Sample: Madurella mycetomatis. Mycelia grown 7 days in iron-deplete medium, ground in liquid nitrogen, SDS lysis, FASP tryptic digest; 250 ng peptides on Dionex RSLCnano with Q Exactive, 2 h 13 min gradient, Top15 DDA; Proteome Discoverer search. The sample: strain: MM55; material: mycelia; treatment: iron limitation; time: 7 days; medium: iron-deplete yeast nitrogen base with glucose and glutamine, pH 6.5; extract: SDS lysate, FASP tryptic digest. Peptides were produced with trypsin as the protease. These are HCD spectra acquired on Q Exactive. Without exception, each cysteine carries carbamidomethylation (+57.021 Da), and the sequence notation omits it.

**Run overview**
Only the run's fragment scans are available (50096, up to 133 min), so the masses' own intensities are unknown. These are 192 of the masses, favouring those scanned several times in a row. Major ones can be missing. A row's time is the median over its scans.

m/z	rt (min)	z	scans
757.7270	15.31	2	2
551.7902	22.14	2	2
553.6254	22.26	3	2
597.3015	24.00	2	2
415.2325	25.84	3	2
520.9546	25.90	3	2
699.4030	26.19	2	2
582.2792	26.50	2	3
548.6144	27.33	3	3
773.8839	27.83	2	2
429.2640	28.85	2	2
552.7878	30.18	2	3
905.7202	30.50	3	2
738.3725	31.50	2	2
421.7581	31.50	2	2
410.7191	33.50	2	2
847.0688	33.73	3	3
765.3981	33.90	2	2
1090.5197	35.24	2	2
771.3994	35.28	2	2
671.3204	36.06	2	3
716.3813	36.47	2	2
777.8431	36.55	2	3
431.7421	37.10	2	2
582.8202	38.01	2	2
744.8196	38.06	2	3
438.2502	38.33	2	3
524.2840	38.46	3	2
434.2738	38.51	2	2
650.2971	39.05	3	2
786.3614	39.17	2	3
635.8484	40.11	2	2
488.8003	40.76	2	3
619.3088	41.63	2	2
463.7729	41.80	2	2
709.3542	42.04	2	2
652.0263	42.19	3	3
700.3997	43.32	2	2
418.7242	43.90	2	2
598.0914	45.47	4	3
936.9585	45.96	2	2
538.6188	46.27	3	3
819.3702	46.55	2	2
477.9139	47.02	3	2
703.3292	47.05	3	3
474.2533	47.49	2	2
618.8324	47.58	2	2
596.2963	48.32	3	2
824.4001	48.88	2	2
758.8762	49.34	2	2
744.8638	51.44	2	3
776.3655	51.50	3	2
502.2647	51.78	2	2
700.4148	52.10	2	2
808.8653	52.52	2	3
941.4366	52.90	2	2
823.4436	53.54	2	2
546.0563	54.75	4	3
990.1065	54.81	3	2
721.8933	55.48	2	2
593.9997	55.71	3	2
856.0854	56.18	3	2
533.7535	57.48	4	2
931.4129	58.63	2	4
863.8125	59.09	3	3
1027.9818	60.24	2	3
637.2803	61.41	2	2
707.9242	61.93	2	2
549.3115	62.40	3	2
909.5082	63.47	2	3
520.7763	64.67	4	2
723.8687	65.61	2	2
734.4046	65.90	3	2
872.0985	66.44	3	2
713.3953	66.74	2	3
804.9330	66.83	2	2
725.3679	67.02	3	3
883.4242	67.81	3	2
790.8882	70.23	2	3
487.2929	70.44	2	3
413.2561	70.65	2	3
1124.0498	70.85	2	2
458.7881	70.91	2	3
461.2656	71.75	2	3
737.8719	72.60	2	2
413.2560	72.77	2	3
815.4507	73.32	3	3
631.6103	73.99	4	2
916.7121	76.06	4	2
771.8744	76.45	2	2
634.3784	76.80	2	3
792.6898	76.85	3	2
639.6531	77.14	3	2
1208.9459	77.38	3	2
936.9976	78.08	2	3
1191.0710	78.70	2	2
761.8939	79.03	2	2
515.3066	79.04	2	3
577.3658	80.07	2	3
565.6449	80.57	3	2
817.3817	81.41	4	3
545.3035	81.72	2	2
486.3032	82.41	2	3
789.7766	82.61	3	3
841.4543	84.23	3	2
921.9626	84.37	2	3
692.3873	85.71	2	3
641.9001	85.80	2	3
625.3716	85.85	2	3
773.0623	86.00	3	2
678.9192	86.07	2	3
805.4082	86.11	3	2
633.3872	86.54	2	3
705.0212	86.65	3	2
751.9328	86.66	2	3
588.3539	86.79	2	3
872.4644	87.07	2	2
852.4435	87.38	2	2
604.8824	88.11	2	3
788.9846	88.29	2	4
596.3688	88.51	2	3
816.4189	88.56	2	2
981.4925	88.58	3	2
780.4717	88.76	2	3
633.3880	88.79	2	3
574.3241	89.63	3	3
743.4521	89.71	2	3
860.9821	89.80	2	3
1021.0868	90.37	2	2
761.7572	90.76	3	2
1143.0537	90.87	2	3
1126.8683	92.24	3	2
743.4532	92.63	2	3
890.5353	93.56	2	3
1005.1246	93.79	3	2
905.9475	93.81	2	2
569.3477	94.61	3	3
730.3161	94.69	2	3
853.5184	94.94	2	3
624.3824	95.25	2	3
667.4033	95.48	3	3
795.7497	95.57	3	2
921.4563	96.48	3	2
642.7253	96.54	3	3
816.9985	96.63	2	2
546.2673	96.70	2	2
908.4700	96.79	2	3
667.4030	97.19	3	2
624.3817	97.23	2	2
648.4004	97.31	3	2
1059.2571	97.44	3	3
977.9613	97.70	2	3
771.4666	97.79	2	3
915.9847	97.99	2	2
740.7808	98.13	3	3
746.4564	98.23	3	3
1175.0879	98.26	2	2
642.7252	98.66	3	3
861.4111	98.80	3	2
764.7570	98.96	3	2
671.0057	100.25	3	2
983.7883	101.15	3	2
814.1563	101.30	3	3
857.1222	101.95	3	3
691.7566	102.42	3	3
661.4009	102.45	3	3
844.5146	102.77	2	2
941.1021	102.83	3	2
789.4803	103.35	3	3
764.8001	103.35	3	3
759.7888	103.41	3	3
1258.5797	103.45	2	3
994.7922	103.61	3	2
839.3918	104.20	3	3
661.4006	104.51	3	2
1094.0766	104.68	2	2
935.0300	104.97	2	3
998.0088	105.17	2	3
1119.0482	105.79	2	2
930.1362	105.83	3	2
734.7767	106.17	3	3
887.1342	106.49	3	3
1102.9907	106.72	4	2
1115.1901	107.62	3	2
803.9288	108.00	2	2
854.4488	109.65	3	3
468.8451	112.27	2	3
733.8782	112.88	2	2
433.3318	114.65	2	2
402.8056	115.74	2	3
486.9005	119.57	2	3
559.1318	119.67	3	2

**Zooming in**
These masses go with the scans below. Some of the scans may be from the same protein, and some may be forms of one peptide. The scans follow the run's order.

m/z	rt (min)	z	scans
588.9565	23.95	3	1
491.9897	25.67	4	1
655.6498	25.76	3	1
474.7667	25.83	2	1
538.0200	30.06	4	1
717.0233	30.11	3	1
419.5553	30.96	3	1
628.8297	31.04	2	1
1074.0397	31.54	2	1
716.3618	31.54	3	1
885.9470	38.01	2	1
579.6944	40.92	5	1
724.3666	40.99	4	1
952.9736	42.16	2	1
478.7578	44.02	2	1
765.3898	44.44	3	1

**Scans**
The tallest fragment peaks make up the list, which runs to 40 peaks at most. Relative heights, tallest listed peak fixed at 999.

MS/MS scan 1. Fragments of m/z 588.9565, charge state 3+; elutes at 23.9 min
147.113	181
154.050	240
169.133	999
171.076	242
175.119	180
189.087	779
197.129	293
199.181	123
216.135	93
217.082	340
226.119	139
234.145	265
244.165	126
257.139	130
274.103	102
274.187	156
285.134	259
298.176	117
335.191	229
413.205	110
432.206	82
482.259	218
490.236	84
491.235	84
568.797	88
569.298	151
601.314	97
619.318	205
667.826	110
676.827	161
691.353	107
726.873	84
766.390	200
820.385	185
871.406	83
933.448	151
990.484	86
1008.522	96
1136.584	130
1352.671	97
Fragment ions: y1 = 147.113 | y2 = 234.145 | y3 = 335.191 | y4 = 482.259 | y5 = 619.318 | y6 = 766.390 | y8 = 1008.522 | y10 = 1136.584 | y10^2 = 568.797 | y12 = 1352.671 | y12^2 = 676.827 | b2 = 217.082 | b4 = 413.205 | y2-18 = 216.135 | y5-18 = 601.314 | y12-18^2 = 667.826 | b10-18^2 = 491.235 | a2 = 189.087 | internal PV-28 = 169.133 | internal PV = 197.129 | internal FH-28 = 257.139 | internal TDG = 274.103 | internal FH = 285.134 | internal PVT = 298.176 | internal FHF = 432.206
Peptide call: SEPVTDGANKFHFTSK
Match confidence: 0.99

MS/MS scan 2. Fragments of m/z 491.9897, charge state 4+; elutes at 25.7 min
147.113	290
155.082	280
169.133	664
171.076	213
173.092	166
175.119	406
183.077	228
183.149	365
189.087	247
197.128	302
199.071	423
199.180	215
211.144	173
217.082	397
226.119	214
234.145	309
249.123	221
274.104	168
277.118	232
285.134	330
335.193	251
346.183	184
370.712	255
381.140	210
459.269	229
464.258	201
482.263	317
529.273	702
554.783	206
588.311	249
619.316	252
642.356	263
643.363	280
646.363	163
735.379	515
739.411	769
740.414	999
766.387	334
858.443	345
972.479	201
Compared with scan 1, this peptide measures about 200.08 Da heavier. Shared peaks include that scan's y1, y2, y3, y4, y5 and y6.
Fragment ions: y1 = 147.113 | y2 = 234.145 | y3 = 335.193 | y4 = 482.263 | y5 = 619.316 | y6 = 766.387 | b2-18 = 183.077 | a2 = 173.092
Peptide call: EASEPVTDGANKFHFTSK
Match confidence: 0.90

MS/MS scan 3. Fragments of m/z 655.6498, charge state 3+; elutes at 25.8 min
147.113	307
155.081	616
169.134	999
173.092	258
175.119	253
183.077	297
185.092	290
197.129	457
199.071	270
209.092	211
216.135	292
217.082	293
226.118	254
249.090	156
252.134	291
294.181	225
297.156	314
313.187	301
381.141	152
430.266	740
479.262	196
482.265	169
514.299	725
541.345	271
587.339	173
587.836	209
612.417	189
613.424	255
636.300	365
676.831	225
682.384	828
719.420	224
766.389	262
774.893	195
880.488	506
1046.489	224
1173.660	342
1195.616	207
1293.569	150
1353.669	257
Same neutral mass as scan 2, at another charge and at about the same time. Shared peaks include that scan's y1, y4 and y6.
Fragment ions: y1 = 147.113 | y4 = 482.265 | y6 = 766.389 | y12^2 = 676.831 | y14^2 = 774.893 | y2-18 = 216.135 | b2-18 = 183.077 | a2 = 173.092
Peptide call: EASEPVTDGANKFHFTSK
Match confidence: 0.90

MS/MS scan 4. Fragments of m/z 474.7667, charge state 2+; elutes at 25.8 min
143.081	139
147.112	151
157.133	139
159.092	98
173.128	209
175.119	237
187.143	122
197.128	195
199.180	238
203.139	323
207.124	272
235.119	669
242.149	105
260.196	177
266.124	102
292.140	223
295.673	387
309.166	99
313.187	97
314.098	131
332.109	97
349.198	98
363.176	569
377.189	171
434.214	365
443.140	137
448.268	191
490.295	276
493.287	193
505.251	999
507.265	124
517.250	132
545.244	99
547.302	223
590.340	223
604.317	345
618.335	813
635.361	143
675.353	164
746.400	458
Fragment ions: y2 = 203.139 | b2 = 143.081 | b4 = 377.189 | b5 = 434.214 | b6 = 505.251 | b7 = 618.335 | b8 = 746.400 | y3-18 = 313.187 | a4 = 349.198 | a7 = 590.340 | internal GAI = 242.149 | internal HGA = 266.124 | internal PHG = 292.140 | internal APHG = 363.176 | internal PHGAIQ = 604.317
Peptide call: AAPHGAIQLA
Match confidence: 0.99

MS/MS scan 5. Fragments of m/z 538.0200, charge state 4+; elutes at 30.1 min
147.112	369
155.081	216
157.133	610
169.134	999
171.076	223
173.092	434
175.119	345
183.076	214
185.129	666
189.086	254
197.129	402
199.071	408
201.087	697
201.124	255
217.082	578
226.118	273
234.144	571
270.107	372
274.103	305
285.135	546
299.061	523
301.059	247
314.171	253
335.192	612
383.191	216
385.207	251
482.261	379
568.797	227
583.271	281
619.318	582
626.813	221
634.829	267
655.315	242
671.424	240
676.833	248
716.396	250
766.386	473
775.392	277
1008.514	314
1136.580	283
Compared with scan 2, this peptide measures about 184.12 Da heavier. Recurring here: that scan's y1, y2, y3, y4, y5 and y6.
Fragment ions: y1 = 147.112 | y2 = 234.144 | y3 = 335.192 | y4 = 482.261 | y5 = 619.318 | y6 = 766.386 | y8 = 1008.514 | y10 = 1136.580 | y10^2 = 568.797 | y12^2 = 676.833 | b2 = 185.129 | b3 = 314.171 | b4 = 385.207 | b6-18 = 583.271 | a2 = 157.133 | internal PV-28 = 169.134 | internal TS-18 = 171.076 | internal AE-28 = 173.092 | internal AE-18 = 183.076 | internal TS = 189.086 | internal PV = 197.129 | internal SE-18 = 199.071 | internal AE = 201.087 | internal VT = 201.124 | internal SE = 217.082 | internal TDG = 274.103 | internal FH = 285.135
Peptide call: LAEASEPVTDGANKFHFTSK
Match confidence: 0.99

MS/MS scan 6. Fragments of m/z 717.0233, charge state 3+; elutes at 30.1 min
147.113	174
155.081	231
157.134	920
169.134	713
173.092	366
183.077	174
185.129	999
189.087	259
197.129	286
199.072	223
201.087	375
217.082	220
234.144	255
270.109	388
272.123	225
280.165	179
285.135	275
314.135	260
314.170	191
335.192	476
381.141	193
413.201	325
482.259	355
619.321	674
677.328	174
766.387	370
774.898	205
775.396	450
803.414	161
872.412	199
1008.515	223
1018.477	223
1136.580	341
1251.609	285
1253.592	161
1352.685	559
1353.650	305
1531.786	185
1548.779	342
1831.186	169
Same neutral mass as scan 5, at another charge and at about the same time. Shared peaks include scan 5's y1, y2, y3, y4, y5, y6, y8 and y10.
Fragment ions: y1 = 147.113 | y2 = 234.144 | y3 = 335.192 | y4 = 482.259 | y5 = 619.321 | y6 = 766.387 | y8 = 1008.515 | y10 = 1136.580 | y11 = 1251.609 | y14 = 1548.779 | y14^2 = 774.898 | y19^2 = 1018.477 | b2 = 185.129 | b3 = 314.170 | a2 = 157.134 | internal PV-28 = 169.134 | internal AE-28 = 173.092 | internal AE-18 = 183.077 | internal TS = 189.087 | internal PV = 197.129 | internal SE-18 = 199.072 | internal AE = 201.087 | internal SE = 217.082 | internal AEA = 272.123 | internal FH = 285.135 | internal SEP = 314.135 | internal SEPV = 413.201
Peptide call: LAEASEPVTDGANKFHFTSK
Match confidence: 0.99

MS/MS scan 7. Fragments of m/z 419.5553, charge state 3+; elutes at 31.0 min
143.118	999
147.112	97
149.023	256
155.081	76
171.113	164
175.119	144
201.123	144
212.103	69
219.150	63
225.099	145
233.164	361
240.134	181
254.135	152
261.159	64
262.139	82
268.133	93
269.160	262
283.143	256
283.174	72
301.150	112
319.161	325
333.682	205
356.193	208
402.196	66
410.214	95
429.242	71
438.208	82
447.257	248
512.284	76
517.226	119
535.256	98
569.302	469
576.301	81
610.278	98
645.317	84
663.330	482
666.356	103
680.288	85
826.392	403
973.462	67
Fragment ions: y1 = 147.112 | y2 = 262.139 | y3 = 319.161 | y4 = 447.257 | y5 = 576.301 | y6 = 663.330 | y7 = 826.392 | y8 = 973.462 | b2 = 171.113 | y3-18 = 301.150 | y4-18 = 429.242 | y6-18 = 645.317 | a2 = 143.118 | internal LF-28 = 233.164 | internal LF = 261.159 | internal SEKG = 402.196
Peptide call: GLLFYSEKGDK
Match confidence: 0.99

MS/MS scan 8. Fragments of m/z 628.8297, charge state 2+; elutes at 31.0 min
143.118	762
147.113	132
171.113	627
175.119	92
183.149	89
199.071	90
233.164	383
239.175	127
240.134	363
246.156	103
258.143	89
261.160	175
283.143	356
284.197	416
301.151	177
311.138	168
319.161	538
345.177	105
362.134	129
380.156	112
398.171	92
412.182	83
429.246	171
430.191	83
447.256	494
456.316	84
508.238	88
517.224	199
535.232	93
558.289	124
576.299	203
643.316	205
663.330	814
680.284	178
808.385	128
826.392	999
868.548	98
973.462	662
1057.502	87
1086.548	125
Same neutral mass as scan 7, in a different charge state and at about the same time. Recurring here: scan 7's b2, y1, y3, y4, y5, y6, y7 and y8.
Fragment ions: y1 = 147.113 | y3 = 319.161 | y4 = 447.256 | y5 = 576.299 | y6 = 663.330 | y7 = 826.392 | y8 = 973.462 | y9 = 1086.548 | b2 = 171.113 | b3 = 284.197 | y3-18 = 301.151 | y4-18 = 429.246 | y5-18 = 558.289 | y7-18 = 808.385 | a2 = 143.118 | internal LF-28 = 233.164 | internal EK-18 = 240.134 | internal EK = 258.143 | internal LF = 261.160 | internal FY-28 = 283.143 | internal FY = 311.138 | internal SEK = 345.177 | internal FYS = 398.171 | internal EKGD = 430.191 | internal YSEK = 508.238
Peptide call: GLLFYSEKGDK
Match confidence: 0.99

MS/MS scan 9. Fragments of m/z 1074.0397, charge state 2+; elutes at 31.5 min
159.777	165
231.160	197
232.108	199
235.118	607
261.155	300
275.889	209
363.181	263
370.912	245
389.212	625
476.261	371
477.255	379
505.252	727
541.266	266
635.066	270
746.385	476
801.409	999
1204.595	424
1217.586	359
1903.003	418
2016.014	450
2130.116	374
Fragment ions: y2 = 261.155 | y4 = 389.212 | y8 = 801.409 | y12 = 1217.586 | b6 = 505.252 | b8 = 746.385 | a6 = 477.255 | internal PH = 235.118 | internal PHGAI = 476.261
Peptide call: AAPHGAIQLAEASEPVTDGANK
Match confidence: 0.90

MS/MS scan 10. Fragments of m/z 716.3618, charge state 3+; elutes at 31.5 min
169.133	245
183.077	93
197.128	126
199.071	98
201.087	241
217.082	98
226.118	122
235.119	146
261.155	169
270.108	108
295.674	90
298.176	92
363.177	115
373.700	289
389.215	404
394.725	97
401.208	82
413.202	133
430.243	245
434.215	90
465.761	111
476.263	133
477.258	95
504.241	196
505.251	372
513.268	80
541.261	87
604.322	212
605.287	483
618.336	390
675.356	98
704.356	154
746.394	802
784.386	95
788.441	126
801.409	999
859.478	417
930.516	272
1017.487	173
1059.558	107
Same neutral mass as scan 9, at another charge and at about the same time. The peaks in common include scan 9's b6, b8, y2, y4 and y8.
Fragment ions: y2 = 261.155 | y4 = 389.215 | y5 = 504.241 | y6 = 605.287 | y7 = 704.356 | y8 = 801.409 | y8^2 = 401.208 | y10 = 1017.487 | b5 = 434.215 | b6 = 505.251 | b7 = 618.336 | b8 = 746.394 | b8^2 = 373.700 | b9 = 859.478 | b9^2 = 430.243 | b10 = 930.516 | b10^2 = 465.761 | b11 = 1059.558 | y8-17 = 784.386 | a6 = 477.258 | internal PV-28 = 169.133 | internal AE-18 = 183.077 | internal PV = 197.128 | internal SE-18 = 199.071 | internal AE = 201.087 | internal SE = 217.082 | internal PH = 235.119 | internal PVT = 298.176 | internal APHG = 363.177 | internal SEPV = 413.202 | internal PHGAI = 476.263 | internal PVTDGA = 541.261 | internal PHGAIQ = 604.322
Peptide call: AAPHGAIQLAEASEPVTDGANK
Match confidence: 0.99

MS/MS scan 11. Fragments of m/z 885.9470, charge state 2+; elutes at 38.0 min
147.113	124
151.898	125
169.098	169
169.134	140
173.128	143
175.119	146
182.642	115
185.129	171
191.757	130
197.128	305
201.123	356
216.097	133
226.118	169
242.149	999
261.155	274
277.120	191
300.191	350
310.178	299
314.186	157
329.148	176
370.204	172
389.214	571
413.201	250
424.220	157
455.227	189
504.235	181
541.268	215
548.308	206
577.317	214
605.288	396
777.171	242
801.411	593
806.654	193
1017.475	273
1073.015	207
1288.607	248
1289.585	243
Compared with scan 10, the neutral mass is about 376.18 Da lighter. The peaks in common include that scan's y2, y4, y5, y6, y8 and y10. Moved by the same mass: that scan's b7 to 242.149 (b3 here), b8 to 370.204 (b4 here).
Fragment ions: y1 = 147.113 | y2 = 261.155 | y4 = 389.214 | y5 = 504.235 | y6 = 605.288 | y8 = 801.411 | y10 = 1017.475 | y13 = 1288.607 | b3 = 242.149 | b4 = 370.204 | internal PV-28 = 169.134 | internal VT-28 = 173.128 | internal AI = 185.129 | internal PV = 197.128 | internal VT = 201.123 | internal SEPV = 413.201
Peptide call: GAIQLAEASEPVTDGANK
Match confidence: 0.99

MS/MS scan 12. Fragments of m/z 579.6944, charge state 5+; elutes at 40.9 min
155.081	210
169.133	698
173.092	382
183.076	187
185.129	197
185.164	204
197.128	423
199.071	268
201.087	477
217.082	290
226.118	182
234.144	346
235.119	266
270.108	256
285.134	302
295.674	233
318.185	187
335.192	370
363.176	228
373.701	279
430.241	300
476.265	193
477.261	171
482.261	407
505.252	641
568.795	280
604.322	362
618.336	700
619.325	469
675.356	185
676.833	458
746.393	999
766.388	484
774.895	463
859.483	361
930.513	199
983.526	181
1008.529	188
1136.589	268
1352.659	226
Against scan 5, the neutral mass is about 745.38 Da heavier. Recurring here: that scan's y3, y4, y5, y6, y8, y10, y10^2 and y12^2. Shifted by that mass: scan 5's b2 to 930.513 (b10 here).
Fragment ions: y2 = 234.144 | y3 = 335.192 | y4 = 482.261 | y5 = 619.325 | y6 = 766.388 | y8 = 1008.529 | y10 = 1136.589 | y10^2 = 568.795 | y12 = 1352.659 | y12^2 = 676.833 | y14^2 = 774.895 | b6 = 505.252 | b7 = 618.336 | b8 = 746.393 | b8^2 = 373.701 | b9 = 859.483 | b9^2 = 430.241 | b10 = 930.513 | internal PV-28 = 169.133 | internal AE-28 = 173.092 | internal AE-18 = 183.076 | internal AI = 185.129 | internal PV = 197.128 | internal SE-18 = 199.071 | internal AE = 201.087 | internal SE = 217.082 | internal PH = 235.119 | internal FH = 285.134 | internal APHG = 363.176 | internal PHGAI = 476.265 | internal PHGAIQ = 604.322
Peptide call: AAPHGAIQLAEASEPVTDGANKFHFTSK
Match confidence: 0.99

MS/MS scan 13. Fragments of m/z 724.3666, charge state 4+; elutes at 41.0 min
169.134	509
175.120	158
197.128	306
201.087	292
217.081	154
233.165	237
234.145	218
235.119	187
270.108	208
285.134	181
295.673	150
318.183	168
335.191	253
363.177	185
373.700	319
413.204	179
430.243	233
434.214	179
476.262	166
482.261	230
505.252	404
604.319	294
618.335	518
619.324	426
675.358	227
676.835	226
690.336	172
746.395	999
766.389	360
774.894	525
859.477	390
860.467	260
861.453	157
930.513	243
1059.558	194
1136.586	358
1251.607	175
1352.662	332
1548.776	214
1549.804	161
Same neutral mass as scan 12, at another charge and at about the same time. The peaks in common include that scan's y3, y4, y5, y6, y10, y12, y12^2 and y14^2.
Fragment ions: y2 = 234.145 | y3 = 335.191 | y4 = 482.261 | y5 = 619.324 | y6 = 766.389 | y10 = 1136.586 | y11 = 1251.607 | y12 = 1352.662 | y12^2 = 676.835 | y14 = 1548.776 | y14^2 = 774.894 | b5 = 434.214 | b6 = 505.252 | b7 = 618.335 | b8 = 746.395 | b8^2 = 373.700 | b9 = 859.477 | b9^2 = 430.243 | b10 = 930.513 | b11 = 1059.558 | internal PV-28 = 169.134 | internal PV = 197.128 | internal AE = 201.087 | internal SE = 217.081 | internal PH = 235.119 | internal FH = 285.134 | internal APHG = 363.177 | internal SEPV = 413.204 | internal PHGAI = 476.262 | internal PHGAIQ = 604.319
Peptide call: AAPHGAIQLAEASEPVTDGANKFHFTSK
Match confidence: 0.99

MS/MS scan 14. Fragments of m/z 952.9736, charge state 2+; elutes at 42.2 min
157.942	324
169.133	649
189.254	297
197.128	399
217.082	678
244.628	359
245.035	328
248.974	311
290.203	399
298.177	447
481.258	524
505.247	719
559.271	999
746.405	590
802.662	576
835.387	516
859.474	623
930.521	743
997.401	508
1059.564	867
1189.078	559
Compared with scan 10, the neutral mass is about 242.13 Da lighter. The peaks in common include that scan's b6, b8, b9, b10 and b11. Shifted by that mass: that scan's y8 to 559.271 (y6 here).
Fragment ions: y6 = 559.271 | b6 = 505.247 | b8 = 746.405 | b9 = 859.474 | b10 = 930.521 | b11 = 1059.564 | internal PVT = 298.177
Peptide call: AAPHGAIQLAEASEPVTDGA
Match confidence: 0.90

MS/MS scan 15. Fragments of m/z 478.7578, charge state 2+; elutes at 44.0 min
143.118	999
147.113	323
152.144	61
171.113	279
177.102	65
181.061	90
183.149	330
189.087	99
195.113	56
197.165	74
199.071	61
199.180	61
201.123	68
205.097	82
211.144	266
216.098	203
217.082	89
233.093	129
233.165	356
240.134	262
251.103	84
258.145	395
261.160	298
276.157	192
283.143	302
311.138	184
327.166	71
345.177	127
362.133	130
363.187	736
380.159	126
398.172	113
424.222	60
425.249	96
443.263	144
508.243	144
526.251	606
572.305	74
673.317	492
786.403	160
Compared with scan 7, the neutral mass is about 300.14 Da lighter. The peaks in common include that scan's b2 and y1. Shifted by that mass: that scan's y5 to 276.157 (y2 here), y6 to 363.187 (y3 here), y7 to 526.251 (y4 here), y8 to 673.317 (y5 here).
Fragment ions: y1 = 147.113 | y2 = 276.157 | y3 = 363.187 | y4 = 526.251 | y5 = 673.317 | y6 = 786.403 | b2 = 171.113 | y2-18 = 258.145 | y3-18 = 345.177 | y4-18 = 508.243 | a2 = 143.118 | internal SE-28 = 189.087 | internal SE-18 = 199.071 | internal SE = 217.082 | internal YS-18 = 233.093 | internal LF-28 = 233.165 | internal YS = 251.103 | internal LF = 261.160 | internal FY-28 = 283.143 | internal FY = 311.138 | internal FYS-18 = 380.159 | internal FYS = 398.172 | internal LFY = 424.222
Peptide call: GLLFYSEK
Match confidence: 0.99

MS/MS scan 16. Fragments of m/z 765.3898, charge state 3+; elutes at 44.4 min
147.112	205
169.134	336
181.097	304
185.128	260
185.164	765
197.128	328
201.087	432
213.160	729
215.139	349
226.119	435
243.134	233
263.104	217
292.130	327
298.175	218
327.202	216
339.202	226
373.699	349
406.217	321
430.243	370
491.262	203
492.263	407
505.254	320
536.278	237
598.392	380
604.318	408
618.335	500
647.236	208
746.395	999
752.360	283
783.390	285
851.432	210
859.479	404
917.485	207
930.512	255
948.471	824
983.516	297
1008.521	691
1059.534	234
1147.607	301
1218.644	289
Relative to scan 9, this peptide measures about 147.08 Da heavier. Shared peaks include scan 9's b6 and b8. Moved by the same mass: that scan's y8 to 948.471 (y9 here).
Fragment ions: y5 = 536.278 | y7 = 752.360 | y8 = 851.432 | y9 = 948.471 | b6 = 505.254 | b7 = 618.335 | b8 = 746.395 | b8^2 = 373.699 | b9 = 859.479 | b9^2 = 430.243 | b10 = 930.512 | internal PVT = 298.175 | internal PHGAIQ = 604.318
Peptide call: AAPHGAIQLAEASEPVTDGANKF
Match confidence: 0.90

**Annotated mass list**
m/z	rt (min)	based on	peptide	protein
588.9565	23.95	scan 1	SEPVTDGANKFHFTSK	PH domain-containing protein (A0A175VVQ1)
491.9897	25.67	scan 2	EASEPVTDGANKFHFTSK	PH domain-containing protein (A0A175VVQ1)
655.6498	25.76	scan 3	EASEPVTDGANKFHFTSK	PH domain-containing protein (A0A175VVQ1)
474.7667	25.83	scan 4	AAPHGAIQLA	PH domain-containing protein (A0A175VVQ1)
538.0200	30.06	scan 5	LAEASEPVTDGANKFHFTSK	PH domain-containing protein (A0A175VVQ1)
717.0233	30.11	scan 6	LAEASEPVTDGANKFHFTSK	PH domain-containing protein (A0A175VVQ1)
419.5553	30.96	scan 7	GLLFYSEKGDK	PH domain-containing protein (A0A175VVQ1)
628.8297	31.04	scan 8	GLLFYSEKGDK	PH domain-containing protein (A0A175VVQ1)
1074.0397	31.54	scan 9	AAPHGAIQLAEASEPVTDGANK	PH domain-containing protein (A0A175VVQ1)
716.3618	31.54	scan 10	AAPHGAIQLAEASEPVTDGANK	PH domain-containing protein (A0A175VVQ1)
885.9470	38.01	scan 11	GAIQLAEASEPVTDGANK	PH domain-containing protein (A0A175VVQ1)
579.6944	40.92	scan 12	AAPHGAIQLAEASEPVTDGANKFHFTSK	PH domain-containing protein (A0A175VVQ1)
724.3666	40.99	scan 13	AAPHGAIQLAEASEPVTDGANKFHFTSK	PH domain-containing protein (A0A175VVQ1)
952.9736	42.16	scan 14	AAPHGAIQLAEASEPVTDGA	PH domain-containing protein (A0A175VVQ1)
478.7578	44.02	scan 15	GLLFYSEK	PH domain-containing protein (A0A175VVQ1)
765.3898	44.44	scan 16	AAPHGAIQLAEASEPVTDGANKF	PH domain-containing protein (A0A175VVQ1)

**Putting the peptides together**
- Scans 1, 2, 3, 4, 5, 6, 7, 8, 9, 10, 11, 12, 13, 14, 15 and 16: 11 peptides of PH domain-containing protein (MMYC01_201782, A0A175VVQ1). These scans cover residues 148-186 of its 589 residues.